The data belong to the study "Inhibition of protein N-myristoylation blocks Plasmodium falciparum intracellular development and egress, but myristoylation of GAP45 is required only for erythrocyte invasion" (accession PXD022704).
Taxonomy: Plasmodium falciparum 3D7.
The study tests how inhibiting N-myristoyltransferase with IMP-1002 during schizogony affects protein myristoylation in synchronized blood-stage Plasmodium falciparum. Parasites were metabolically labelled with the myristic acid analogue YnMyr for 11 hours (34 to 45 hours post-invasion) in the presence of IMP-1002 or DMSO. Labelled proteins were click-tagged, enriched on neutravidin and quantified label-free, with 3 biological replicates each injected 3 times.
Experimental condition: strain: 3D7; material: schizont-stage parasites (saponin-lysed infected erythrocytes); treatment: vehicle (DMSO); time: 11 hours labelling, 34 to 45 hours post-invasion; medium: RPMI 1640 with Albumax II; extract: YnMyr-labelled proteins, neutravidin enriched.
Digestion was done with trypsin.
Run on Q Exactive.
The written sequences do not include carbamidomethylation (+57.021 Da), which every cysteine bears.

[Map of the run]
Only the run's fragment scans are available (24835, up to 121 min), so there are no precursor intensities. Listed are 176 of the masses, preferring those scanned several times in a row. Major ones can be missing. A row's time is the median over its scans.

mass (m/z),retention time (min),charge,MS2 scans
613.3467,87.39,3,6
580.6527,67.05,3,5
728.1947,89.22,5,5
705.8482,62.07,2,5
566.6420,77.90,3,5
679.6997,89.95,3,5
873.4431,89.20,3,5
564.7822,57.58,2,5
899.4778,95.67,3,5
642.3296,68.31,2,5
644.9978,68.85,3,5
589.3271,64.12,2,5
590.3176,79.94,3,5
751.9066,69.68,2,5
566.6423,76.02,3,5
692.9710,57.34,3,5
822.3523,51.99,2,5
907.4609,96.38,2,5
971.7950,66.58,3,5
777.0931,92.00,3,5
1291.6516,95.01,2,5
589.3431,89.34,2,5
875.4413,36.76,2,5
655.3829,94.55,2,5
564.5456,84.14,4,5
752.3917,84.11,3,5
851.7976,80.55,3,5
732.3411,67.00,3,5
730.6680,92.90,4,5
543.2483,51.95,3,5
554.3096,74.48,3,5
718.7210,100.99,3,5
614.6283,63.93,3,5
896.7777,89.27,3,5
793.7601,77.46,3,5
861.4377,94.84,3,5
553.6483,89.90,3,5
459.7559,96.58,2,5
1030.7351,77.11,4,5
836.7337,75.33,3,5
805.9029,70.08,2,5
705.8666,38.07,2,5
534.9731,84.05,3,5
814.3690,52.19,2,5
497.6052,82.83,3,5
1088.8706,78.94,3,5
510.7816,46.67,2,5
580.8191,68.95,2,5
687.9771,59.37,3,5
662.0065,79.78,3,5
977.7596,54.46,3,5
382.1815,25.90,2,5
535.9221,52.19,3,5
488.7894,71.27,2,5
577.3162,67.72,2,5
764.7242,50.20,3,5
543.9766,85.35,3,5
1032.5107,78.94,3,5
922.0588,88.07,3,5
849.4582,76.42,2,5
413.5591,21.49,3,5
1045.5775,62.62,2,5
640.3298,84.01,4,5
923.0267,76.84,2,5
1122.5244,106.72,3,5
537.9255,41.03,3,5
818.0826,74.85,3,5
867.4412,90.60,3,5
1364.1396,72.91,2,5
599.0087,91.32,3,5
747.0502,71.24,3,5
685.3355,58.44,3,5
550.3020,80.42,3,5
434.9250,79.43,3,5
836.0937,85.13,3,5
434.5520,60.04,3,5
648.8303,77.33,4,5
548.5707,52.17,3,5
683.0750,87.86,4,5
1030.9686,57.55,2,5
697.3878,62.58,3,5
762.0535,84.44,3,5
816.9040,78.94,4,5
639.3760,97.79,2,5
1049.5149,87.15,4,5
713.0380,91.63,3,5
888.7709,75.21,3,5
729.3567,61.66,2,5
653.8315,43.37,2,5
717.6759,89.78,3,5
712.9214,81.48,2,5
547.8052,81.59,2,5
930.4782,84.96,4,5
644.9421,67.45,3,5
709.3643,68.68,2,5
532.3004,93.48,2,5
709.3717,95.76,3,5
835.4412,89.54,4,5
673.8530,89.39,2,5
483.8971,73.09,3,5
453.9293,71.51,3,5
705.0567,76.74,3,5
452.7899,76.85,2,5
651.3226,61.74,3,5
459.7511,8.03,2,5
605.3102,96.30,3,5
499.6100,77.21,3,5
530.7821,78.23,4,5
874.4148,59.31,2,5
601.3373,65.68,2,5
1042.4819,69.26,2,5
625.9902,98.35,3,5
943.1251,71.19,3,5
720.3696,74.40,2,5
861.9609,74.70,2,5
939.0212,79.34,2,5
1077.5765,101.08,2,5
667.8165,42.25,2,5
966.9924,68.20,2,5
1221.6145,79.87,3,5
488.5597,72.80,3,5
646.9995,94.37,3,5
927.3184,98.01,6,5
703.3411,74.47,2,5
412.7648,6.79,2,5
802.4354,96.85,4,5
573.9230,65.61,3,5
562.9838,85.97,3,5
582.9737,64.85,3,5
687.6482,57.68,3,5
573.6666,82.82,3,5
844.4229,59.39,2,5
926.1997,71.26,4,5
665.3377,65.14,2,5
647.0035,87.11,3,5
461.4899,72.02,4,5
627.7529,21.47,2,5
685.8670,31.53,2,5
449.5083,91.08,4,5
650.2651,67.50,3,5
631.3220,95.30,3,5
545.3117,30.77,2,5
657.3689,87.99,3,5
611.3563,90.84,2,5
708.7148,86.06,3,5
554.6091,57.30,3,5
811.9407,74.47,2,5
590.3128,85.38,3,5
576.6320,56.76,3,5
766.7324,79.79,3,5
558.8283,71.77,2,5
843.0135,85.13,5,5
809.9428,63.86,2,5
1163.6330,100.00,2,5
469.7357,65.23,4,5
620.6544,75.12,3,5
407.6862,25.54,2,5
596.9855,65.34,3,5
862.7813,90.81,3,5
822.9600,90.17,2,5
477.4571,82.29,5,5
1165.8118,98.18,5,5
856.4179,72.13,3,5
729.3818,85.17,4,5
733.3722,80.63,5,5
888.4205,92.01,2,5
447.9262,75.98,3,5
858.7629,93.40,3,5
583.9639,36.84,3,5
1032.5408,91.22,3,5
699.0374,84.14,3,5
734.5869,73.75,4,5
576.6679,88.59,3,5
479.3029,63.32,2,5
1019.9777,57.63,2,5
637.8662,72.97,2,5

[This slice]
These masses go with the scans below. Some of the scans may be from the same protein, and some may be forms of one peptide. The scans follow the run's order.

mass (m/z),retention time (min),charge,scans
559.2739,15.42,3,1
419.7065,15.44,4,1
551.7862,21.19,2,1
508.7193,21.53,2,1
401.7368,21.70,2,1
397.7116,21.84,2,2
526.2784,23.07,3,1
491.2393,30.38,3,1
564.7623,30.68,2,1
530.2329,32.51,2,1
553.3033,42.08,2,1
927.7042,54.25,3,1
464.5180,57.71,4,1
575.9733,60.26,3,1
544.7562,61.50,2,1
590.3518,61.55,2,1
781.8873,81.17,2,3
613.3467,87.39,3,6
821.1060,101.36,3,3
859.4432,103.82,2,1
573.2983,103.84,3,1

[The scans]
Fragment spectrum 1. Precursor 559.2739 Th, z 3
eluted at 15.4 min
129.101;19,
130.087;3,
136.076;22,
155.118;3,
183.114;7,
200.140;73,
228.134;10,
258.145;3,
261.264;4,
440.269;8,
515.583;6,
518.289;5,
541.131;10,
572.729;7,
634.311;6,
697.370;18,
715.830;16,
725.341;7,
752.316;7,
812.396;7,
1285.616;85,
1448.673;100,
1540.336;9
ID: NLYSEKEDQEHRK
Confidence in the match: 0.90
Alternative assignments: none close
From: 2-oxoisovalerate dehydrogenase subunit alpha (PF3D7_1312600, Q8IEJ6)
Fragment matches:
129.101;19 [y1-H2O],
130.087;3 [y1-NH3],
136.076;22 [Y immonium],
155.118;3 [?],
183.114;7 [?],
200.140;73 [a2],
228.134;10 [b2],
258.145;3 [internal EK],
261.264;4 [?],
440.269;8 [y3],
515.583;6 [?],
518.289;5 [?],
541.131;10 [?],
572.729;7 [?],
634.311;6 [y10-H2O(2+)],
697.370;18 [y5],
715.830;16 [y11-H2O(2+)],
725.341;7 [?],
752.316;7 [?],
812.396;7 [y6],
1285.616;85 [y10],
1448.673;100 [y11],
1540.336;9 [?]

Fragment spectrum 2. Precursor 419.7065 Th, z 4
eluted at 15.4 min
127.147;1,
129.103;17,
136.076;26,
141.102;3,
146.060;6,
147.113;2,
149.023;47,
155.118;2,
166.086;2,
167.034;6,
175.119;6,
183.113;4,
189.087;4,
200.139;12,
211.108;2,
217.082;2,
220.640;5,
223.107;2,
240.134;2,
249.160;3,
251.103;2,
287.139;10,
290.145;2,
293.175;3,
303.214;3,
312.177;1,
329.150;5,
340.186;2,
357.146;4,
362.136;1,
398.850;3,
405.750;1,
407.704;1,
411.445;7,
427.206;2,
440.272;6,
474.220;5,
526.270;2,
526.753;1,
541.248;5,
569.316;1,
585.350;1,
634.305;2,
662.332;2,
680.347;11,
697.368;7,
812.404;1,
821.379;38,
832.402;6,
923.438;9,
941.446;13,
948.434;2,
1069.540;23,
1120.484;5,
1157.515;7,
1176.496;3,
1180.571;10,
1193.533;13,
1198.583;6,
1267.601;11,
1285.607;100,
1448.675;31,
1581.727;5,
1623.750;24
The same neutral mass as scan 1, in a different charge state and at about the same time. Shared peaks include scan 1's y3, y5, y6, y10 and y11.
ID: NLYSEKEDQEHRK
Confidence in the match: 0.99
Alternative assignments: none close
From: 2-oxoisovalerate dehydrogenase subunit alpha (PF3D7_1312600, Q8IEJ6)
Fragment matches:
127.147;1 [?],
129.103;17 [y1-H2O],
136.076;26 [Y immonium],
141.102;3 [?],
146.060;6 [?],
147.113;2 [y1],
149.023;47 [?],
155.118;2 [?],
166.086;2 [?],
167.034;6 [?],
175.119;6 [?],
183.113;4 [?],
189.087;4 [internal SE-CO],
200.139;12 [a2],
211.108;2 [b2-NH3],
217.082;2 [internal SE],
220.640;5 [y3(2+)],
223.107;2 [internal YS-CO],
240.134;2 [?],
249.160;3 [?],
251.103;2 [internal YS],
287.139;10 [?],
290.145;2 [?],
293.175;3 [?],
303.214;3 [y2],
312.177;1 [?],
329.150;5 [?],
340.186;2 [y5-H2O(2+)],
357.146;4 [?],
362.136;1 [?],
398.850;3 [?],
405.750;1 [?],
407.704;1 [?],
411.445;7 [?],
427.206;2 [?],
440.272;6 [y3],
474.220;5 [internal SEKE],
526.270;2 [y8-H2O(2+)],
526.753;1 [?],
541.248;5 [?],
569.316;1 [y4],
585.350;1 [?],
634.305;2 [y10-H2O(2+)],
662.332;2 [?],
680.347;11 [y5-NH3],
697.368;7 [y5],
812.404;1 [y6],
821.379;38 [?],
832.402;6 [?],
923.438;9 [y7-H2O],
941.446;13 [y7],
948.434;2 [?],
1069.540;23 [y8],
1120.484;5 [?],
1157.515;7 [?],
1176.496;3 [?],
1180.571;10 [y9-H2O],
1193.533;13 [?],
1198.583;6 [y9],
1267.601;11 [y10-H2O],
1285.607;100 [y10],
1448.675;31 [y11],
1581.727;5 [?],
1623.750;24 [?]

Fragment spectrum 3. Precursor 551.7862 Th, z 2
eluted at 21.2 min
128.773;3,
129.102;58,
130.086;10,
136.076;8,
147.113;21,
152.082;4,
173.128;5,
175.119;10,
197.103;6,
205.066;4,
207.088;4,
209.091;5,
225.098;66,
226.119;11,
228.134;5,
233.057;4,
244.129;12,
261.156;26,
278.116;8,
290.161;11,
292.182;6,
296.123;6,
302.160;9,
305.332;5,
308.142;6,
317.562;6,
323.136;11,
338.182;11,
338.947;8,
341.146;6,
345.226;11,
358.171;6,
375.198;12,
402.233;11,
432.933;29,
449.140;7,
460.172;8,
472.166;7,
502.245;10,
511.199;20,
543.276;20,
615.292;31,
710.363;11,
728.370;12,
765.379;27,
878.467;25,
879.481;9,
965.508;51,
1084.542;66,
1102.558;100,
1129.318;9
ID: HSIYNLNNK
Confidence in the match: 0.99
Alternative assignments: none close
From: ATP synthase F0 subunit d-like protein, putative (PF3D7_0311800, O77349)
Fragment matches:
128.773;3 [?],
129.102;58 [y1-H2O],
130.086;10 [y1-NH3],
136.076;8 [Y immonium],
147.113;21 [y1],
152.082;4 [?],
173.128;5 [?],
175.119;10 [?],
197.103;6 [a2],
205.066;4 [?],
207.088;4 [b2-H2O],
209.091;5 [?],
225.098;66 [b2],
226.119;11 [?],
228.134;5 [internal NL],
233.057;4 [?],
244.129;12 [y2-NH3],
261.156;26 [y2],
278.116;8 [internal YN],
290.161;11 [?],
292.182;6 [?],
296.123;6 [?],
302.160;9 [?],
305.332;5 [?],
308.142;6 [b5(2+)],
317.562;6 [?],
323.136;11 [?],
338.182;11 [b3],
338.947;8 [?],
341.146;6 [?],
345.226;11 [?],
358.171;6 [y3-NH3],
375.198;12 [y3],
402.233;11 [?],
432.933;29 [?],
449.140;7 [?],
460.172;8 [?],
472.166;7 [?],
502.245;10 [?],
511.199;20 [?],
543.276;20 [parent-NH3(2+)],
615.292;31 [b5],
710.363;11 [b6-H2O],
728.370;12 [b6],
765.379;27 [y6],
878.467;25 [y7],
879.481;9 [?],
965.508;51 [y8],
1084.542;66 [?],
1102.558;100 [parent],
1129.318;9 [?]

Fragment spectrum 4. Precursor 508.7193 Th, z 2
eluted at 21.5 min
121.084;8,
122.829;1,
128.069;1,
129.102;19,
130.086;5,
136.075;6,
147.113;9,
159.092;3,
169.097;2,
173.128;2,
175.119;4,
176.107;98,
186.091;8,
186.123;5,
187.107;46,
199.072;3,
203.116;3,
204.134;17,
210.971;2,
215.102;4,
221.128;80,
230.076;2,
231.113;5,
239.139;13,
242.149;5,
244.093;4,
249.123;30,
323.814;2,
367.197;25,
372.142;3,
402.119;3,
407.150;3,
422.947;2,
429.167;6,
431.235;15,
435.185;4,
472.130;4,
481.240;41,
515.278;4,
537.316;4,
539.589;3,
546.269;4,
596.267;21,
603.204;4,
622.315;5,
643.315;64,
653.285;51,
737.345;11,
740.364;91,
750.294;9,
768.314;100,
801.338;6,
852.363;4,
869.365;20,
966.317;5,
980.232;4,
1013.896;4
ID: EQYDNYGK
Confidence in the match: 0.90
Alternative assignments: none close
From: RESA-like protein with PHIST and DnaJ domains (PF3D7_1038800, Q8IJ23)
Fragment matches:
121.084;8 [?],
122.829;1 [?],
128.069;1 [?],
129.102;19 [y1-H2O],
130.086;5 [y1-NH3],
136.075;6 [Y immonium],
147.113;9 [y1],
159.092;3 [?],
169.097;2 [?],
173.128;2 [?],
175.119;4 [?],
176.107;98 [?],
186.091;8 [?],
186.123;5 [y2-H2O],
187.107;46 [y2-NH3],
199.072;3 [?],
203.116;3 [?],
204.134;17 [y2],
210.971;2 [?],
215.102;4 [?],
221.128;80 [?],
230.076;2 [?],
231.113;5 [?],
239.139;13 [?],
242.149;5 [?],
244.093;4 [?],
249.123;30 [?],
323.814;2 [?],
367.197;25 [y3],
372.142;3 [?],
402.119;3 [?],
407.150;3 [?],
422.947;2 [?],
429.167;6 [?],
431.235;15 [?],
435.185;4 [?],
472.130;4 [?],
481.240;41 [y4],
515.278;4 [?],
537.316;4 [?],
539.589;3 [?],
546.269;4 [?],
596.267;21 [y5],
603.204;4 [?],
622.315;5 [?],
643.315;64 [?],
653.285;51 [?],
737.345;11 [?],
740.364;91 [?],
750.294;9 [?],
768.314;100 [?],
801.338;6 [?],
852.363;4 [?],
869.365;20 [?],
966.317;5 [?],
980.232;4 [?],
1013.896;4 [?]

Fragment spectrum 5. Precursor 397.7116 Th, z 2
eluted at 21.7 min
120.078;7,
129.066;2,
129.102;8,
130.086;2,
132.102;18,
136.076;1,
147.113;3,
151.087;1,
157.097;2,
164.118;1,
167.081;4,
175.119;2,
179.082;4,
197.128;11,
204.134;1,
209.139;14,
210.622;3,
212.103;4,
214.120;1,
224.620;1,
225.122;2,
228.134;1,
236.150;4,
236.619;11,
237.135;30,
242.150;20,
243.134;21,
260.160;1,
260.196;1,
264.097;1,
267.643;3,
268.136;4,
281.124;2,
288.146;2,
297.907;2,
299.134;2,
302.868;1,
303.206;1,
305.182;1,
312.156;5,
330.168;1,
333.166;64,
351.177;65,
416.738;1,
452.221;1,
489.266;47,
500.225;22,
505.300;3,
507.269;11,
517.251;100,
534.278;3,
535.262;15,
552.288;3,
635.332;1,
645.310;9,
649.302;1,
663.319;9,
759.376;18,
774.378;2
ID: HVNPSQL
Confidence in the match: 0.95
Alternative assignments: none close
From: 40S ribosomal protein S26 (PF3D7_0217800, O96258)
Fragment matches:
120.078;7 [?],
129.066;2 [?],
129.102;8 [?],
130.086;2 [?],
132.102;18 [y1],
136.076;1 [?],
147.113;3 [?],
151.087;1 [?],
157.097;2 [?],
164.118;1 [?],
167.081;4 [?],
175.119;2 [?],
179.082;4 [?],
197.128;11 [?],
204.134;1 [?],
209.139;14 [a2],
210.622;3 [?],
212.103;4 [internal NP],
214.120;1 [internal VN],
224.620;1 [b4(2+)],
225.122;2 [?],
228.134;1 [?],
236.150;4 [?],
236.619;11 [?],
237.135;30 [b2],
242.150;20 [y2-H2O],
243.134;21 [y2-NH3],
260.160;1 [y2],
260.196;1 [?],
264.097;1 [?],
267.643;3 [?],
268.136;4 [b5(2+)],
281.124;2 [internal NPS-H2O],
288.146;2 [?],
297.907;2 [?],
299.134;2 [internal NPS],
302.868;1 [?],
303.206;1 [?],
305.182;1 [?],
312.156;5 [?],
330.168;1 [y3-NH3],
333.166;64 [b3-H2O],
351.177;65 [b3],
416.738;1 [?],
452.221;1 [?],
489.266;47 [?],
500.225;22 [?],
505.300;3 [?],
507.269;11 [a5],
517.251;100 [b5-H2O],
534.278;3 [?],
535.262;15 [b5],
552.288;3 [?],
635.332;1 [?],
645.310;9 [b6-H2O],
649.302;1 [?],
663.319;9 [b6],
759.376;18 [?],
774.378;2 [?]

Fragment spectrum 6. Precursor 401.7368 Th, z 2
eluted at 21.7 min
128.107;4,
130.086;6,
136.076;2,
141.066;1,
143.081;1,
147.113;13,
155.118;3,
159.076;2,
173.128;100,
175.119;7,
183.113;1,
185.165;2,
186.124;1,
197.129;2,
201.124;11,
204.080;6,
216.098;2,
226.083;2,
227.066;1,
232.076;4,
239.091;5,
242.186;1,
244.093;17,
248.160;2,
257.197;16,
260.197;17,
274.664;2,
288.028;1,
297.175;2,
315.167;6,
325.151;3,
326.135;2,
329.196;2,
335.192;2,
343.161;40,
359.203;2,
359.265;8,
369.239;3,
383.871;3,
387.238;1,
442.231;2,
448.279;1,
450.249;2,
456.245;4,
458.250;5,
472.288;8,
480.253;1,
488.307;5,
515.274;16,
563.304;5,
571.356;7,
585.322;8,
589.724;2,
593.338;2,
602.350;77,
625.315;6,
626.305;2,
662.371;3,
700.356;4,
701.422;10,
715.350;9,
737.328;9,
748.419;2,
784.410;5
ID: TVNEVIK
Confidence in the match: 0.98
Alternative assignments: none close
From: 2-oxoisovalerate dehydrogenase subunit alpha (PF3D7_1312600, Q8IEJ6)
Fragment matches:
128.107;4 [?],
130.086;6 [y1-NH3],
136.076;2 [?],
141.066;1 [?],
143.081;1 [?],
147.113;13 [y1],
155.118;3 [?],
159.076;2 [?],
173.128;100 [a2],
175.119;7 [?],
183.113;1 [b2-H2O],
185.165;2 [?],
186.124;1 [?],
197.129;2 [?],
201.124;11 [b2],
204.080;6 [?],
216.098;2 [internal NE-CO],
226.083;2 [internal NE-H2O],
227.066;1 [?],
232.076;4 [?],
239.091;5 [?],
242.186;1 [y2-H2O],
244.093;17 [internal NE],
248.160;2 [?],
257.197;16 [?],
260.197;17 [y2],
274.664;2 [?],
288.028;1 [?],
297.175;2 [?],
315.167;6 [b3],
325.151;3 [internal VNE-H2O],
326.135;2 [?],
329.196;2 [?],
335.192;2 [?],
343.161;40 [internal VNE],
359.203;2 [?],
359.265;8 [y3],
369.239;3 [?],
383.871;3 [?],
387.238;1 [?],
442.231;2 [internal VNEV],
448.279;1 [?],
450.249;2 [?],
456.245;4 [internal NEVI],
458.250;5 [?],
472.288;8 [?],
480.253;1 [?],
488.307;5 [y4],
515.274;16 [?],
563.304;5 [?],
571.356;7 [?],
585.322;8 [y5-NH3],
589.724;2 [?],
593.338;2 [?],
602.350;77 [y5],
625.315;6 [?],
626.305;2 [?],
662.371;3 [?],
700.356;4 [?],
701.422;10 [y6],
715.350;9 [?],
737.328;9 [?],
748.419;2 [?],
784.410;5 [?]

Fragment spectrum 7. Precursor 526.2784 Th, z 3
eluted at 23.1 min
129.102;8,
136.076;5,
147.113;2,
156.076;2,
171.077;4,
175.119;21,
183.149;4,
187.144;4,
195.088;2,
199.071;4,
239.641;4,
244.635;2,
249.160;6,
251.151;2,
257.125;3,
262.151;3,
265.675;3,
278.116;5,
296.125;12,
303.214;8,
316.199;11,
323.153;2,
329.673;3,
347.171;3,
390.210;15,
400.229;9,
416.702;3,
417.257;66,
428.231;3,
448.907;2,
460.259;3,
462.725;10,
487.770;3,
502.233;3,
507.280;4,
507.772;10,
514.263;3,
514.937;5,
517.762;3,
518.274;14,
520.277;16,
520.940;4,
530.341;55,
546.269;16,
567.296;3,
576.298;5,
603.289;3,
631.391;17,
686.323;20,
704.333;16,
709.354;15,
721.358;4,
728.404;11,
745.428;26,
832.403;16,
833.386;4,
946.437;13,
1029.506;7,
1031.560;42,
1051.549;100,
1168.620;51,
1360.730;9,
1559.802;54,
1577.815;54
ID: none found

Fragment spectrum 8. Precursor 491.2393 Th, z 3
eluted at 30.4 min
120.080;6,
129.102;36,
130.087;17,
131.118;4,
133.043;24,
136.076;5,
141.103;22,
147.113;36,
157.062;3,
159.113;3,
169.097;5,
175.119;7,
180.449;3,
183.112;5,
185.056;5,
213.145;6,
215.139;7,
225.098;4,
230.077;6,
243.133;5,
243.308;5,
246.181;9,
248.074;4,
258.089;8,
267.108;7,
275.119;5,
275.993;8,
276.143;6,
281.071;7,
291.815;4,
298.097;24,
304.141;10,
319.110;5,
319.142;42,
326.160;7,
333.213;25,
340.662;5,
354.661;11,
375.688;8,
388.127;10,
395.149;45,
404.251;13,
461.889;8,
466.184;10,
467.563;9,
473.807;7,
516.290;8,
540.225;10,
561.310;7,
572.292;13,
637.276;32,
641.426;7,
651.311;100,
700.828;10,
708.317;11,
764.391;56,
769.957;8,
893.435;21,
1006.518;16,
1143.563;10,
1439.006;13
ID: APCHIELCSASVK
Confidence in the match: 0.99
Alternative assignments: none close
From: Signal recognition particle receptor subunit beta (PF3D7_1246800, Q8I4W4)
Fragment matches:
120.080;6 [?],
129.102;36 [y1-H2O],
130.087;17 [y1-NH3],
131.118;4 [?],
133.043;24 [C(cam) immonium],
136.076;5 [?],
141.103;22 [a2],
147.113;36 [y1],
157.062;3 [?],
159.113;3 [?],
169.097;5 [b2],
175.119;7 [?],
180.449;3 [?],
183.112;5 [?],
185.056;5 [?],
213.145;6 [?],
215.139;7 [internal IE-CO],
225.098;4 [?],
230.077;6 [?],
243.133;5 [internal IE],
243.308;5 [?],
246.181;9 [y2],
248.074;4 [?],
258.089;8 [internal PC],
267.108;7 [?],
275.119;5 [?],
275.993;8 [?],
276.143;6 [?],
281.071;7 [?],
291.815;4 [?],
298.097;24 [internal CH],
304.141;10 [?],
319.110;5 [?],
319.142;42 [?],
326.160;7 [y6(2+)],
333.213;25 [y3],
340.662;5 [?],
354.661;11 [b6(2+)],
375.688;8 [?],
388.127;10 [?],
395.149;45 [internal PCH],
404.251;13 [y4],
461.889;8 [?],
466.184;10 [b4],
467.563;9 [?],
473.807;7 [?],
516.290;8 [?],
540.225;10 [internal CHIE],
561.310;7 [?],
572.292;13 [y10(2+)],
637.276;32 [internal PCHIE],
641.426;7 [?],
651.311;100 [y6],
700.828;10 [y12(2+)],
708.317;11 [b6],
764.391;56 [y7],
769.957;8 [?],
893.435;21 [y8],
1006.518;16 [y9],
1143.563;10 [y10],
1439.006;13 [?]

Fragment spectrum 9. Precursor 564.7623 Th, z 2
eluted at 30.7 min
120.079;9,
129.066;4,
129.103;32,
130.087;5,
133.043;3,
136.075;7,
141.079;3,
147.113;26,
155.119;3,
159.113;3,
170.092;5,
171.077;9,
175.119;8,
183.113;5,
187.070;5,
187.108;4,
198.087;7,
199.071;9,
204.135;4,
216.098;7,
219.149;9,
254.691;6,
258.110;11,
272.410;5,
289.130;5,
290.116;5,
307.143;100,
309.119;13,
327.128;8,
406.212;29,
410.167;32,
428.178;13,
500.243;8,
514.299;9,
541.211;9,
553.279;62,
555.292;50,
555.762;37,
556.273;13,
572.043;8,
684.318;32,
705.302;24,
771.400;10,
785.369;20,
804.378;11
ID: QSQTMFVCK
Confidence in the match: 0.99
Alternative assignments: none close
From: 2-oxoisovalerate dehydrogenase subunit alpha (PF3D7_1312600, Q8IEJ6)
Fragment matches:
120.079;9 [F immonium],
129.066;4 [?],
129.103;32 [y1-H2O],
130.087;5 [y1-NH3],
133.043;3 [C(cam) immonium],
136.075;7 [?],
141.079;3 [?],
147.113;26 [y1],
155.119;3 [?],
159.113;3 [?],
170.092;5 [?],
171.077;9 [?],
175.119;8 [?],
183.113;5 [?],
187.070;5 [?],
187.108;4 [?],
198.087;7 [b2-H2O],
199.071;9 [b2-NH3],
204.135;4 [?],
216.098;7 [b2],
219.149;9 [?],
254.691;6 [?],
258.110;11 [?],
272.410;5 [?],
289.130;5 [?],
290.116;5 [y2-NH3],
307.143;100 [y2],
309.119;13 [?],
327.128;8 [b3-NH3],
406.212;29 [y3],
410.167;32 [?],
428.178;13 [b4-NH3],
500.243;8 [?],
514.299;9 [?],
541.211;9 [?],
553.279;62 [y4],
555.292;50 [?],
555.762;37 [parent-H2O(2+)],
556.273;13 [?],
572.043;8 [?],
684.318;32 [y5],
705.302;24 [b6-H2O],
771.400;10 [?],
785.369;20 [y6],
804.378;11 [b7-H2O]

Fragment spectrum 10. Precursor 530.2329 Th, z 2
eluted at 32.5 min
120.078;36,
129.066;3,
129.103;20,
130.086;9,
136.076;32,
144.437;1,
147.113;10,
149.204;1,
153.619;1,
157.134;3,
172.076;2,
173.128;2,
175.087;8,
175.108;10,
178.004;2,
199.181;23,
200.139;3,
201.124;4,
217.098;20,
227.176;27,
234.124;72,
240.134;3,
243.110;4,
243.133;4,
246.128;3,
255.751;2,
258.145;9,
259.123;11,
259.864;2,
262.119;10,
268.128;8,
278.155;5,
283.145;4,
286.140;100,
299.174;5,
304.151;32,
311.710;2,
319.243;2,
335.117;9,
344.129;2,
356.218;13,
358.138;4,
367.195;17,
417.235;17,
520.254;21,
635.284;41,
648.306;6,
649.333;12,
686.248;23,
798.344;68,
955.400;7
ID: NFYDNQMK
Confidence in the match: 0.85
Alternative assignments: none close
From: ATP synthase F0 subunit d-like protein, putative (PF3D7_0311800, O77349)
Fragment matches:
120.078;36 [F immonium],
129.066;3 [?],
129.103;20 [y1-H2O],
130.086;9 [y1-NH3],
136.076;32 [Y immonium],
144.437;1 [?],
147.113;10 [y1],
149.204;1 [?],
153.619;1 [?],
157.134;3 [?],
172.076;2 [?],
173.128;2 [?],
175.087;8 [?],
175.108;10 [?],
178.004;2 [?],
199.181;23 [?],
200.139;3 [?],
201.124;4 [?],
217.098;20 [?],
227.176;27 [?],
234.124;72 [a2],
240.134;3 [?],
243.110;4 [internal NQ],
243.133;4 [?],
246.128;3 [?],
255.751;2 [?],
258.145;9 [?],
259.123;11 [?],
259.864;2 [?],
262.119;10 [b2],
268.128;8 [?],
278.155;5 [y2],
283.145;4 [?],
286.140;100 [?],
299.174;5 [?],
304.151;32 [?],
311.710;2 [?],
319.243;2 [?],
335.117;9 [?],
344.129;2 [?],
356.218;13 [?],
358.138;4 [internal DNQ],
367.195;17 [?],
417.235;17 [?],
520.254;21 [y4],
635.284;41 [y5],
648.306;6 [?],
649.333;12 [?],
686.248;23 [?],
798.344;68 [y6],
955.400;7 [?]

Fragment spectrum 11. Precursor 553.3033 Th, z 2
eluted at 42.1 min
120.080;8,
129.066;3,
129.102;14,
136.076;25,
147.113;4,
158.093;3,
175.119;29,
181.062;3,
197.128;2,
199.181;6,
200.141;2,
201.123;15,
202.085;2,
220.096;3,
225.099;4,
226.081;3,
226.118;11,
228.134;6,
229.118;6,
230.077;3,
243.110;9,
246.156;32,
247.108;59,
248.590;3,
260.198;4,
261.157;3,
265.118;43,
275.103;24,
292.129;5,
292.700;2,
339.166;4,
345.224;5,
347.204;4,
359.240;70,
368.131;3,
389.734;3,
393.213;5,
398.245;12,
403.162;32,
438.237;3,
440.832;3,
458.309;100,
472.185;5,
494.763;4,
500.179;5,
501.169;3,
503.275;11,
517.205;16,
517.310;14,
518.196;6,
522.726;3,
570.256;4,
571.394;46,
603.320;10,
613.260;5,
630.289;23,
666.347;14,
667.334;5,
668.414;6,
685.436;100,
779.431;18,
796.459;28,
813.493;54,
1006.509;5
ID: EYQNLVIAR
Confidence in the match: 0.99
Alternative assignments: none close
From: ATP synthase F0 subunit d-like protein, putative (PF3D7_0311800, O77349)
Fragment matches:
120.080;8 [?],
129.066;3 [?],
129.102;14 [?],
136.076;25 [Y immonium],
147.113;4 [?],
158.093;3 [y1-NH3],
175.119;29 [y1],
181.062;3 [?],
197.128;2 [?],
199.181;6 [?],
200.141;2 [internal NL-CO],
201.123;15 [?],
202.085;2 [?],
220.096;3 [?],
225.099;4 [?],
226.081;3 [?],
226.118;11 [?],
228.134;6 [internal NL],
229.118;6 [?],
230.077;3 [?],
243.110;9 [internal QN],
246.156;32 [y2],
247.108;59 [?],
248.590;3 [?],
260.198;4 [?],
261.157;3 [?],
265.118;43 [a2],
275.103;24 [b2-H2O],
292.129;5 [internal YQ],
292.700;2 [?],
339.166;4 [?],
345.224;5 [?],
347.204;4 [?],
359.240;70 [y3],
368.131;3 [?],
389.734;3 [?],
393.213;5 [?],
398.245;12 [?],
403.162;32 [b3-H2O],
438.237;3 [?],
440.832;3 [?],
458.309;100 [y4],
472.185;5 [?],
494.763;4 [?],
500.179;5 [?],
501.169;3 [?],
503.275;11 [?],
517.205;16 [b4-H2O],
517.310;14 [?],
518.196;6 [?],
522.726;3 [?],
570.256;4 [?],
571.394;46 [y5],
603.320;10 [?],
613.260;5 [?],
630.289;23 [b5-H2O],
666.347;14 [?],
667.334;5 [?],
668.414;6 [y6-NH3],
685.436;100 [y6],
779.431;18 [?],
796.459;28 [?],
813.493;54 [y7],
1006.509;5 [?]

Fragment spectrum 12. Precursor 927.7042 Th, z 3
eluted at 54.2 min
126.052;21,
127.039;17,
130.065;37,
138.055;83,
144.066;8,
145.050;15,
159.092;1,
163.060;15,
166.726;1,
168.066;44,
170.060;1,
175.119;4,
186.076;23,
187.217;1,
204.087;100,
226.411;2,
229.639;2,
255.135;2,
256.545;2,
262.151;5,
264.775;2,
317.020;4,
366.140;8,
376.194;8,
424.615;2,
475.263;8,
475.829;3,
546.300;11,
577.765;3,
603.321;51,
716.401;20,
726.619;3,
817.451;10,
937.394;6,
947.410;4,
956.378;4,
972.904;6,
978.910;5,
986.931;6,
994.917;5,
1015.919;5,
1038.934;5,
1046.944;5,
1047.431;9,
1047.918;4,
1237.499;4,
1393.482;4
ID: no peptide assigned

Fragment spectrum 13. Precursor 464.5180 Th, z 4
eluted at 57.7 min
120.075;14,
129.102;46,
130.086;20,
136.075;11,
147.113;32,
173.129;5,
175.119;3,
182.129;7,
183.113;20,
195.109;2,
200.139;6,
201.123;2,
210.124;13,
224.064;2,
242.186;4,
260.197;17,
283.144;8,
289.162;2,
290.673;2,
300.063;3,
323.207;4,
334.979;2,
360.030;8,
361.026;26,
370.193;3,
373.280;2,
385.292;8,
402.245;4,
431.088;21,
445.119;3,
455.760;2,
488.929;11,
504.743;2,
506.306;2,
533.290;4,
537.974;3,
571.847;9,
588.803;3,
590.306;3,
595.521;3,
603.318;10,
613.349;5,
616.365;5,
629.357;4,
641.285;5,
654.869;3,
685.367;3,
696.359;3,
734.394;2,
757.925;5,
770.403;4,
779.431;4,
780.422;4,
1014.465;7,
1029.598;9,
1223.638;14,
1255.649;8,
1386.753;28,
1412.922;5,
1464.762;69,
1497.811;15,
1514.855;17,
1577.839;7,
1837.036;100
ID: QVIKEDLEREIEILK
Confidence in the match: 0.99
Alternative assignments: none close
From: Signal recognition particle receptor subunit beta (PF3D7_1246800, Q8I4W4)
Fragment matches:
120.075;14 [?],
129.102;46 [y1-H2O],
130.086;20 [y1-NH3],
136.075;11 [?],
147.113;32 [y1],
173.129;5 [?],
175.119;3 [?],
182.129;7 [?],
183.113;20 [?],
195.109;2 [?],
200.139;6 [a2],
201.123;2 [?],
210.124;13 [b2-H2O],
224.064;2 [?],
242.186;4 [y2-H2O],
260.197;17 [y2],
283.144;8 [?],
289.162;2 [?],
290.673;2 [b5-H2O(2+)],
300.063;3 [?],
323.207;4 [b3-H2O],
334.979;2 [?],
360.030;8 [?],
361.026;26 [?],
370.193;3 [?],
373.280;2 [y3],
385.292;8 [?],
402.245;4 [?],
431.088;21 [?],
445.119;3 [?],
455.760;2 [?],
488.929;11 [?],
504.743;2 [?],
506.306;2 [?],
533.290;4 [?],
537.974;3 [?],
571.847;9 [y9(2+)],
588.803;3 [?],
590.306;3 [?],
595.521;3 [?],
603.318;10 [?],
613.349;5 [?],
616.365;5 [?],
629.357;4 [y10(2+)],
641.285;5 [?],
654.869;3 [?],
685.367;3 [y11-NH3(2+)],
696.359;3 [b6-NH3],
734.394;2 [?],
757.925;5 [y12(2+)],
770.403;4 [?],
779.431;4 [?],
780.422;4 [?],
1014.465;7 [?],
1029.598;9 [y8],
1223.638;14 [b10-NH3],
1255.649;8 [?],
1386.753;28 [y11],
1412.922;5 [?],
1464.762;69 [b12-H2O],
1497.811;15 [y12-NH3],
1514.855;17 [y12],
1577.839;7 [b13-H2O],
1837.036;100 [?]

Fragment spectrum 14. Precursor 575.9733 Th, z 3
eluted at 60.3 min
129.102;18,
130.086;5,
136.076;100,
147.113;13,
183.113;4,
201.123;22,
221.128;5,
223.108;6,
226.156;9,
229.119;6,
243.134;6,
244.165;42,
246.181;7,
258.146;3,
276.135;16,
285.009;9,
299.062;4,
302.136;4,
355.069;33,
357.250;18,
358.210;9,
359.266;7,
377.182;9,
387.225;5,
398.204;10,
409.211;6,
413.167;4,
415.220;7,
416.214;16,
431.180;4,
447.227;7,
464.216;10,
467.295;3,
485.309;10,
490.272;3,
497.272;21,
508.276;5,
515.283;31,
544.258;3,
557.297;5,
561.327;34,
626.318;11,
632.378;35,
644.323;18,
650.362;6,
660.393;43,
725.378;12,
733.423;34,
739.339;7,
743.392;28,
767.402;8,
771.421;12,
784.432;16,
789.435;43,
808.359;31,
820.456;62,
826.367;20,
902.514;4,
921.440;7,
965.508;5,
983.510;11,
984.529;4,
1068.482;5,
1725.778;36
ID: DIKEASVYSTFQLPK
Confidence in the match: 0.99
Alternative assignments: none close
From: 40S ribosomal protein S26 (PF3D7_0217800, O96258)
Fragment matches:
129.102;18 [y1-H2O],
130.086;5 [y1-NH3],
136.076;100 [Y immonium],
147.113;13 [y1],
183.113;4 [?],
201.123;22 [a2],
221.128;5 [?],
223.108;6 [?],
226.156;9 [y2-H2O],
229.119;6 [b2],
243.134;6 [?],
244.165;42 [y2],
246.181;7 [?],
258.146;3 [internal KE],
276.135;16 [internal FQ],
285.009;9 [?],
299.062;4 [?],
302.136;4 [?],
355.069;33 [?],
357.250;18 [y3],
358.210;9 [y6-H2O(2+)],
359.266;7 [?],
377.182;9 [internal TFQ],
387.225;5 [?],
398.204;10 [?],
409.211;6 [?],
413.167;4 [?],
415.220;7 [?],
416.214;16 [internal KEAS],
431.180;4 [?],
447.227;7 [?],
464.216;10 [internal STFQ],
467.295;3 [y4-H2O],
485.309;10 [y4],
490.272;3 [?],
497.272;21 [?],
508.276;5 [?],
515.283;31 [?],
544.258;3 [?],
557.297;5 [b5],
561.327;34 [?],
626.318;11 [b6-H2O],
632.378;35 [y5],
644.323;18 [b6],
650.362;6 [?],
660.393;43 [?],
725.378;12 [b7-H2O],
733.423;34 [y6],
739.339;7 [?],
743.392;28 [b7],
767.402;8 [?],
771.421;12 [?],
784.432;16 [?],
789.435;43 [?],
808.359;31 [?],
820.456;62 [y7],
826.367;20 [?],
902.514;4 [?],
921.440;7 [?],
965.508;5 [y8-H2O],
983.510;11 [y8],
984.529;4 [?],
1068.482;5 [?],
1725.778;36 [?]

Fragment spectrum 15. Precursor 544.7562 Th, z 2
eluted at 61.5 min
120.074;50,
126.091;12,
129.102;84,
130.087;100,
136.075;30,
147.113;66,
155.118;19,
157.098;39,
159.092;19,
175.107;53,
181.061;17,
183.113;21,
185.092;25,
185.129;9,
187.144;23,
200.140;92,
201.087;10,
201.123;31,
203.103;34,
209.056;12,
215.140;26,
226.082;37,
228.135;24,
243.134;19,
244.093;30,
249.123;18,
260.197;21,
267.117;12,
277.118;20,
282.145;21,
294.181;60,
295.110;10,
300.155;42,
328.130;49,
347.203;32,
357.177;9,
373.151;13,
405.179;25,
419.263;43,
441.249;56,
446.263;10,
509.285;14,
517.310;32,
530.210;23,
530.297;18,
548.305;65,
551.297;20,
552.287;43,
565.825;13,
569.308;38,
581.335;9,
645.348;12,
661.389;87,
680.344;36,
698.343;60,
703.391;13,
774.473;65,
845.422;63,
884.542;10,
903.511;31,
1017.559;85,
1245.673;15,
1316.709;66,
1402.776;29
ID: ENFEQFFK
Confidence in the match: 0.98
Alternative assignments: none close
From: 2-oxoisovalerate dehydrogenase subunit alpha (PF3D7_1312600, Q8IEJ6)
Fragment matches:
120.074;50 [?],
126.091;12 [?],
129.102;84 [y1-H2O],
130.087;100 [y1-NH3],
136.075;30 [?],
147.113;66 [y1],
155.118;19 [?],
157.098;39 [?],
159.092;19 [?],
175.107;53 [?],
181.061;17 [?],
183.113;21 [?],
185.092;25 [?],
185.129;9 [?],
187.144;23 [?],
200.140;92 [?],
201.087;10 [?],
201.123;31 [?],
203.103;34 [?],
209.056;12 [?],
215.140;26 [?],
226.082;37 [b2-H2O],
228.135;24 [?],
243.134;19 [?],
244.093;30 [b2],
249.123;18 [?],
260.197;21 [?],
267.117;12 [?],
277.118;20 [?],
282.145;21 [?],
294.181;60 [y2],
295.110;10 [?],
300.155;42 [?],
328.130;49 [?],
347.203;32 [?],
357.177;9 [?],
373.151;13 [b3-H2O],
405.179;25 [internal FEQ],
419.263;43 [?],
441.249;56 [y3],
446.263;10 [?],
509.285;14 [?],
517.310;32 [?],
530.210;23 [?],
530.297;18 [?],
548.305;65 [?],
551.297;20 [y4-H2O],
552.287;43 [y4-NH3],
565.825;13 [?],
569.308;38 [y4],
581.335;9 [?],
645.348;12 [?],
661.389;87 [?],
680.344;36 [y5-H2O],
698.343;60 [?],
703.391;13 [?],
774.473;65 [?],
845.422;63 [y6],
884.542;10 [?],
903.511;31 [?],
1017.559;85 [?],
1245.673;15 [?],
1316.709;66 [?],
1402.776;29 [?]

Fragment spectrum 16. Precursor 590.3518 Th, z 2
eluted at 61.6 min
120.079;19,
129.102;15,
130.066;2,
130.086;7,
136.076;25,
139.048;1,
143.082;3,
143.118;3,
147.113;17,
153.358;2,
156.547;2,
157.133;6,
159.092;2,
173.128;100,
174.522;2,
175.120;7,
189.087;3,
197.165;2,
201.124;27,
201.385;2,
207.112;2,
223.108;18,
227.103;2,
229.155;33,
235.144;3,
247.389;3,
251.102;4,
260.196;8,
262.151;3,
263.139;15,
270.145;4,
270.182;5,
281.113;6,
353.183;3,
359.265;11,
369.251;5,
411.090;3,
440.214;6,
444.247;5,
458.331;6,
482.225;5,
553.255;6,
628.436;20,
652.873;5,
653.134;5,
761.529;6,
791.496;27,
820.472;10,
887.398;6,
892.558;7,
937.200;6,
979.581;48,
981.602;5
ID: SLSTYGIVVLK
Confidence in the match: 0.99
Alternative assignments: none close
From: Phytanoyl-CoA dioxygenase (PF3D7_0503900, Q8I462)
Fragment matches:
120.079;19 [?],
129.102;15 [y1-H2O],
130.066;2 [?],
130.086;7 [y1-NH3],
136.076;25 [Y immonium],
139.048;1 [?],
143.082;3 [?],
143.118;3 [?],
147.113;17 [y1],
153.358;2 [?],
156.547;2 [?],
157.133;6 [?],
159.092;2 [?],
173.128;100 [a2],
174.522;2 [?],
175.120;7 [?],
189.087;3 [internal ST],
197.165;2 [?],
201.124;27 [b2],
201.385;2 [?],
207.112;2 [?],
223.108;18 [?],
227.103;2 [?],
229.155;33 [?],
235.144;3 [?],
247.389;3 [?],
251.102;4 [?],
260.196;8 [y2],
262.151;3 [?],
263.139;15 [?],
270.145;4 [b3-H2O],
270.182;5 [internal GIV],
281.113;6 [?],
353.183;3 [?],
359.265;11 [y3],
369.251;5 [internal GIVV],
411.090;3 [?],
440.214;6 [?],
444.247;5 [?],
458.331;6 [y4],
482.225;5 [?],
553.255;6 [?],
628.436;20 [y6],
652.873;5 [?],
653.134;5 [?],
761.529;6 [?],
791.496;27 [y7],
820.472;10 [?],
887.398;6 [?],
892.558;7 [y8],
937.200;6 [?],
979.581;48 [y9],
981.602;5 [?]

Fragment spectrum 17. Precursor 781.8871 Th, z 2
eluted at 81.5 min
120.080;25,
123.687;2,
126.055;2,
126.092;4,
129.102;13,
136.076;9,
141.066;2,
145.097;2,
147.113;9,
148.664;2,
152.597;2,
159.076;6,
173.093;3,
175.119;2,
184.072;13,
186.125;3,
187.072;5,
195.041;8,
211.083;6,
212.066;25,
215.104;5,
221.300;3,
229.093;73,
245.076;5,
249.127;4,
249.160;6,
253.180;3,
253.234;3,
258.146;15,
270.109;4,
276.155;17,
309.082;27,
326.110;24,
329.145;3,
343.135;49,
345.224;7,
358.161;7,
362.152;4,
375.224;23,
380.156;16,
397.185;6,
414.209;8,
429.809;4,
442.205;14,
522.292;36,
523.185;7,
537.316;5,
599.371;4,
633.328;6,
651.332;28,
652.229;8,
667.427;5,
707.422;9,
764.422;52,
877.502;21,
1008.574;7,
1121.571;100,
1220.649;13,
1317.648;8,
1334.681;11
ID: NNNVDEIIEFVEK
Confidence in the match: 0.99
Alternative assignments: none close
From: Signal recognition particle receptor subunit beta (PF3D7_1246800, Q8I4W4)
Fragment matches:
120.080;25 [F immonium],
123.687;2 [?],
126.055;2 [?],
126.092;4 [?],
129.102;13 [y1-H2O],
136.076;9 [?],
141.066;2 [?],
145.097;2 [?],
147.113;9 [y1],
148.664;2 [?],
152.597;2 [?],
159.076;6 [?],
173.093;3 [?],
175.119;2 [?],
184.072;13 [?],
186.125;3 [?],
187.072;5 [?],
195.041;8 [?],
211.083;6 [b2-H2O],
212.066;25 [b2-NH3],
215.104;5 [internal VD],
221.300;3 [?],
229.093;73 [b2],
245.076;5 [internal DE],
249.127;4 [?],
249.160;6 [?],
253.180;3 [?],
253.234;3 [?],
258.146;15 [y2-H2O],
270.109;4 [?],
276.155;17 [y2],
309.082;27 [?],
326.110;24 [b3-NH3],
329.145;3 [internal NVD],
343.135;49 [b3],
345.224;7 [?],
358.161;7 [internal DEI],
362.152;4 [?],
375.224;23 [y3],
380.156;16 [?],
397.185;6 [?],
414.209;8 [a4],
429.809;4 [?],
442.205;14 [b4],
522.292;36 [y4],
523.185;7 [?],
537.316;5 [?],
599.371;4 [?],
633.328;6 [y5-H2O],
651.332;28 [y5],
652.229;8 [?],
667.427;5 [?],
707.422;9 [?],
764.422;52 [y6],
877.502;21 [y7],
1008.574;7 [?],
1121.571;100 [y9],
1220.649;13 [y10],
1317.648;8 [y11-NH3],
1334.681;11 [y11]

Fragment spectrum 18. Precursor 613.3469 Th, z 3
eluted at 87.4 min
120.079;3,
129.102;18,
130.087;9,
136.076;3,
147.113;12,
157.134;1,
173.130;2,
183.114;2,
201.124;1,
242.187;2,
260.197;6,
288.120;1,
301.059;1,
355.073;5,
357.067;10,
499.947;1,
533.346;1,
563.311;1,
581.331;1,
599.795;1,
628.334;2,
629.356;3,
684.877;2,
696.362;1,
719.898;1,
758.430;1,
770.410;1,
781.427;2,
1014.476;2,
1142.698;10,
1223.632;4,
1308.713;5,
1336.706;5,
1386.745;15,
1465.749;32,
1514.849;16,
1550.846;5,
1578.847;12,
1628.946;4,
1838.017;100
Against scan 13, the neutral mass is about 17.02 Da lighter. Shared peaks include that scan's y1, y2, y10(2+), y11 and y12.
ID: [Gln->pyro-Glu]-QVIKEDLEREIEILK
Confidence in the match: 0.99
Alternative assignments: none close
From: Signal recognition particle receptor subunit beta (PF3D7_1246800, Q8I4W4)
Fragment matches:
120.079;3 [?],
129.102;18 [y1-H2O],
130.087;9 [y1-NH3],
136.076;3 [?],
147.113;12 [y1],
157.134;1 [?],
173.130;2 [?],
183.114;2 [a2],
201.124;1 [?],
242.187;2 [y2-H2O],
260.197;6 [y2],
288.120;1 [?],
301.059;1 [?],
355.073;5 [?],
357.067;10 [?],
499.947;1 [?],
533.346;1 [?],
563.311;1 [b5-H2O],
581.331;1 [b5],
599.795;1 [?],
628.334;2 [?],
629.356;3 [y10(2+)],
684.877;2 [y11-H2O(2+)],
696.362;1 [b6],
719.898;1 [?],
758.430;1 [?],
770.410;1 [?],
781.427;2 [?],
1014.476;2 [?],
1142.698;10 [y9],
1223.632;4 [b10],
1308.713;5 [a11],
1336.706;5 [b11],
1386.745;15 [y11],
1465.749;32 [b12],
1514.849;16 [y12],
1550.846;5 [a13],
1578.847;12 [b13],
1628.946;4 [?],
1838.017;100 [?]

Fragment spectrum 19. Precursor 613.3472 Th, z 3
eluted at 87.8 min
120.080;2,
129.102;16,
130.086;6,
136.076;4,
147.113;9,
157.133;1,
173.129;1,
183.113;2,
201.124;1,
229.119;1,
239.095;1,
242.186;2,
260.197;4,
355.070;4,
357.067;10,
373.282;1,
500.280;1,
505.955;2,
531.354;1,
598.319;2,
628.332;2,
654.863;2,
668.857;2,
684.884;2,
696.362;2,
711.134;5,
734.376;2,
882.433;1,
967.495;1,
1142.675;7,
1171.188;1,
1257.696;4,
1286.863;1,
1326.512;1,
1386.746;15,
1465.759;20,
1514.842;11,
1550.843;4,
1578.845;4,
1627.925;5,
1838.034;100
The same precursor as scan 18 and at about the same time. Recurring here: scan 18's b6, b12, b13, y1, y2, y9, y11 and y12.
ID: [Gln->pyro-Glu]-QVIKEDLEREIEILK
Confidence in the match: 0.99
Alternative assignments: none close
From: Signal recognition particle receptor subunit beta (PF3D7_1246800, Q8I4W4)
Fragment matches:
120.080;2 [?],
129.102;16 [y1-H2O],
130.086;6 [y1-NH3],
136.076;4 [?],
147.113;9 [y1],
157.133;1 [?],
173.129;1 [?],
183.113;2 [a2],
201.124;1 [?],
229.119;1 [?],
239.095;1 [?],
242.186;2 [y2-H2O],
260.197;4 [y2],
355.070;4 [?],
357.067;10 [?],
373.282;1 [y3],
500.280;1 [?],
505.955;2 [?],
531.354;1 [?],
598.319;2 [?],
628.332;2 [?],
654.863;2 [?],
668.857;2 [b11(2+)],
684.884;2 [?],
696.362;2 [b6],
711.134;5 [?],
734.376;2 [?],
882.433;1 [?],
967.495;1 [?],
1142.675;7 [y9],
1171.188;1 [?],
1257.696;4 [y10],
1286.863;1 [?],
1326.512;1 [?],
1386.746;15 [y11],
1465.759;20 [b12],
1514.842;11 [y12],
1550.843;4 [a13],
1578.845;4 [b13],
1627.925;5 [y13],
1838.034;100 [parent]

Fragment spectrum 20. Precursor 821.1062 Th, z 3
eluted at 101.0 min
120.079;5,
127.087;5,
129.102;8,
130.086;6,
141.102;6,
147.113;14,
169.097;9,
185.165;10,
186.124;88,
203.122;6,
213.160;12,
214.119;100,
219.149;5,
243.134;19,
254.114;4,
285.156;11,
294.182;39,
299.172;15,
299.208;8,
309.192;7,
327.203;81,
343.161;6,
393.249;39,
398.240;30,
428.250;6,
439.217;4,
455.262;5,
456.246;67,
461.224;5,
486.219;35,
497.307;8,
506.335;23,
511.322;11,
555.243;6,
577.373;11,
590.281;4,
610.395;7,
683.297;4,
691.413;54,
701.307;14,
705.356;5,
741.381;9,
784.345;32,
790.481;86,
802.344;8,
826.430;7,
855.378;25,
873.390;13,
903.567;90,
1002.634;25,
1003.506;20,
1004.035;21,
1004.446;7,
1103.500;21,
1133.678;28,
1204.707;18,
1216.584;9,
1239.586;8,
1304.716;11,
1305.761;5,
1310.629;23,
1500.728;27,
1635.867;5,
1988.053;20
ID: not identified

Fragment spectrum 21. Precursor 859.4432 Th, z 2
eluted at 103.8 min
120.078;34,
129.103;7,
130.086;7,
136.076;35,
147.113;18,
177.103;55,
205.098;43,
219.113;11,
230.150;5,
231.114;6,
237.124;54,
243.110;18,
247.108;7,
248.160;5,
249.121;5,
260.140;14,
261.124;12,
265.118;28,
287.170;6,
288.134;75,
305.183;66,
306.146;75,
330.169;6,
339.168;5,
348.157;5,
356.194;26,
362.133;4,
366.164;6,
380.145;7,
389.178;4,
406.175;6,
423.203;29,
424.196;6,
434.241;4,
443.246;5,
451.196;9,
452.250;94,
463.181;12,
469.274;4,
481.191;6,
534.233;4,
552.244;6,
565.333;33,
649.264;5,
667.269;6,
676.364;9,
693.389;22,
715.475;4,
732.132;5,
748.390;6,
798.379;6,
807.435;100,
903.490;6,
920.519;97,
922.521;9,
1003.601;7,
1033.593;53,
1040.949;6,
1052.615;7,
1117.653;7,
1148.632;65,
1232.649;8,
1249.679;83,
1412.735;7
ID: GFTYTDILNQLFGTK
Confidence in the match: 0.99
Alternative assignments: none close
From: 2-oxoisovalerate dehydrogenase subunit alpha (PF3D7_1312600, Q8IEJ6)
Fragment matches:
120.078;34 [?],
129.103;7 [y1-H2O],
130.086;7 [y1-NH3],
136.076;35 [Y immonium],
147.113;18 [y1],
177.103;55 [a2],
205.098;43 [b2],
219.113;11 [?],
230.150;5 [y2-H2O],
231.114;6 [?],
237.124;54 [internal TY-CO],
243.110;18 [internal NQ],
247.108;7 [internal TY-H2O],
248.160;5 [y2],
249.121;5 [?],
260.140;14 [?],
261.124;12 [?],
265.118;28 [internal TY],
287.170;6 [y3-H2O],
288.134;75 [b3-H2O],
305.183;66 [y3],
306.146;75 [b3],
330.169;6 [internal TDI],
339.168;5 [?],
348.157;5 [internal TYT-H2O],
356.194;26 [internal LNQ],
362.133;4 [internal YTD-H2O],
366.164;6 [internal TYT],
380.145;7 [internal YTD],
389.178;4 [?],
406.175;6 [?],
423.203;29 [?],
424.196;6 [?],
434.241;4 [y4-H2O],
443.246;5 [?],
451.196;9 [b4-H2O],
452.250;94 [y4],
463.181;12 [?],
469.274;4 [internal ILNQ],
481.191;6 [internal TYTD],
534.233;4 [?],
552.244;6 [b5-H2O],
565.333;33 [y5],
649.264;5 [?],
667.269;6 [b6-H2O],
676.364;9 [y6-NH3],
693.389;22 [y6],
715.475;4 [?],
732.132;5 [?],
748.390;6 [y13-H2O(2+)],
798.379;6 [?],
807.435;100 [y7],
903.490;6 [y8-NH3],
920.519;97 [y8],
922.521;9 [?],
1003.601;7 [?],
1033.593;53 [y9],
1040.949;6 [?],
1052.615;7 [?],
1117.653;7 [?],
1148.632;65 [y10],
1232.649;8 [y11-NH3],
1249.679;83 [y11],
1412.735;7 [y12]

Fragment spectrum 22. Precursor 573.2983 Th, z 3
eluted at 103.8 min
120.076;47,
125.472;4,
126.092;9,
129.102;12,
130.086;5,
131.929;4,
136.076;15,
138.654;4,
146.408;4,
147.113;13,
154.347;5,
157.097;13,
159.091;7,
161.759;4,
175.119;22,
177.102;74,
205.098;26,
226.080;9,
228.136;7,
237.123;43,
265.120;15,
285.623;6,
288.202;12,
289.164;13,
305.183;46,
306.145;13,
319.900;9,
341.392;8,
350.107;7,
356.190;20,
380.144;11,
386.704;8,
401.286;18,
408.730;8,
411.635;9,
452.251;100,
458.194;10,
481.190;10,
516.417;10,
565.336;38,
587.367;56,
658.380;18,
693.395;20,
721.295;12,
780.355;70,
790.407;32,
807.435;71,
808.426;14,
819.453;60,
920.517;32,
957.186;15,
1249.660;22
The same neutral mass as scan 21, at another charge and at about the same time. Recurring here: that scan's b3, y1, y3, y4, y5, y6, y7 and y8.
ID: GFTYTDILNQLFGTK
Confidence in the match: 0.99
Alternative assignments: none close
From: 2-oxoisovalerate dehydrogenase subunit alpha (PF3D7_1312600, Q8IEJ6)
Fragment matches:
120.076;47 [?],
125.472;4 [?],
126.092;9 [?],
129.102;12 [y1-H2O],
130.086;5 [y1-NH3],
131.929;4 [?],
136.076;15 [Y immonium],
138.654;4 [?],
146.408;4 [?],
147.113;13 [y1],
154.347;5 [?],
157.097;13 [?],
159.091;7 [?],
161.759;4 [?],
175.119;22 [?],
177.102;74 [a2],
205.098;26 [b2],
226.080;9 [?],
228.136;7 [internal LN],
237.123;43 [internal TY-CO],
265.120;15 [internal TY],
285.623;6 [?],
288.202;12 [?],
289.164;13 [?],
305.183;46 [y3],
306.145;13 [b3],
319.900;9 [?],
341.392;8 [?],
350.107;7 [?],
356.190;20 [?],
380.144;11 [internal YTD],
386.704;8 [?],
401.286;18 [?],
408.730;8 [?],
411.635;9 [?],
452.251;100 [y4],
458.194;10 [?],
481.190;10 [?],
516.417;10 [?],
565.336;38 [y5],
587.367;56 [?],
658.380;18 [?],
693.395;20 [y6],
721.295;12 [?],
780.355;70 [b7-H2O],
790.407;32 [y7-NH3],
807.435;71 [y7],
808.426;14 [?],
819.453;60 [?],
920.517;32 [y8],
957.186;15 [?],
1249.660;22 [?]

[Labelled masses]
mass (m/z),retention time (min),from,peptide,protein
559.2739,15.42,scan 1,NLYSEKEDQEHRK,2-oxoisovalerate dehydrogenase subunit alpha (Q8IEJ6)
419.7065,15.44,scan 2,NLYSEKEDQEHRK,2-oxoisovalerate dehydrogenase subunit alpha (Q8IEJ6)
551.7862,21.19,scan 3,HSIYNLNNK,"ATP synthase F0 subunit d-like protein, putative (O77349)"
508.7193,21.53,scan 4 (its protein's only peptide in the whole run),EQYDNYGK,RESA-like protein with PHIST and DnaJ domains (Q8IJ23) (rests on one peptide)
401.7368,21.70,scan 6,TVNEVIK,2-oxoisovalerate dehydrogenase subunit alpha (Q8IEJ6)
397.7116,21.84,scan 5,HVNPSQL,40S ribosomal protein S26 (O96258)
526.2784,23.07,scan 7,unassigned,-
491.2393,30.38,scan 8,APCHIELCSASVK,Signal recognition particle receptor subunit beta (Q8I4W4)
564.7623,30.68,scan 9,QSQTMFVCK,2-oxoisovalerate dehydrogenase subunit alpha (Q8IEJ6)
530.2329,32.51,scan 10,NFYDNQMK,"ATP synthase F0 subunit d-like protein, putative (O77349)"
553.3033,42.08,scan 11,EYQNLVIAR,"ATP synthase F0 subunit d-like protein, putative (O77349)"
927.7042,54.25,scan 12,unassigned,-
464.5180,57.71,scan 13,QVIKEDLEREIEILK,Signal recognition particle receptor subunit beta (Q8I4W4)
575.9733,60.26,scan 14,DIKEASVYSTFQLPK,40S ribosomal protein S26 (O96258)
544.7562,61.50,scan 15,ENFEQFFK,2-oxoisovalerate dehydrogenase subunit alpha (Q8IEJ6)
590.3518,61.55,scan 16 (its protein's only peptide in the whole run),SLSTYGIVVLK,Phytanoyl-CoA dioxygenase (Q8I462) (rests on one peptide)
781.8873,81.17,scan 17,NNNVDEIIEFVEK,Signal recognition particle receptor subunit beta (Q8I4W4)
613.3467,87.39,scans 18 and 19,[Gln->pyro-Glu]-QVIKEDLEREIEILK,Signal recognition particle receptor subunit beta (Q8I4W4)
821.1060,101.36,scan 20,unassigned,-
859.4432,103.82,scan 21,GFTYTDILNQLFGTK,2-oxoisovalerate dehydrogenase subunit alpha (Q8IEJ6)
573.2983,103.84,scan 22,GFTYTDILNQLFGTK,2-oxoisovalerate dehydrogenase subunit alpha (Q8IEJ6)

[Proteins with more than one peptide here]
- Scans 1, 2, 6, 9, 15, 21 and 22: 5 peptides of 2-oxoisovalerate dehydrogenase subunit alpha (PF3D7_1312600, Q8IEJ6). These scans cover residues 52-58, 150-164, 239-247, 355-367 and 409-416 of its 429 residues.
- Scans 3, 10 and 11: 3 peptides of ATP synthase F0 subunit d-like protein, putative (PF3D7_0311800, O77349). These scans cover residues 85-92, 170-178 and 314-322 of its 609 residues.
- Scans 5 and 14: 2 peptides of 40S ribosomal protein S26 (PF3D7_0217800, O96258). These scans cover residues 52-66 and 101-107 of its 107 residues.
- Scans 8, 13, 17, 18 and 19: 3 peptides of Signal recognition particle receptor subunit beta (PF3D7_1246800, Q8I4W4). These scans cover residues 189-203 and 234-259 of its 261 residues.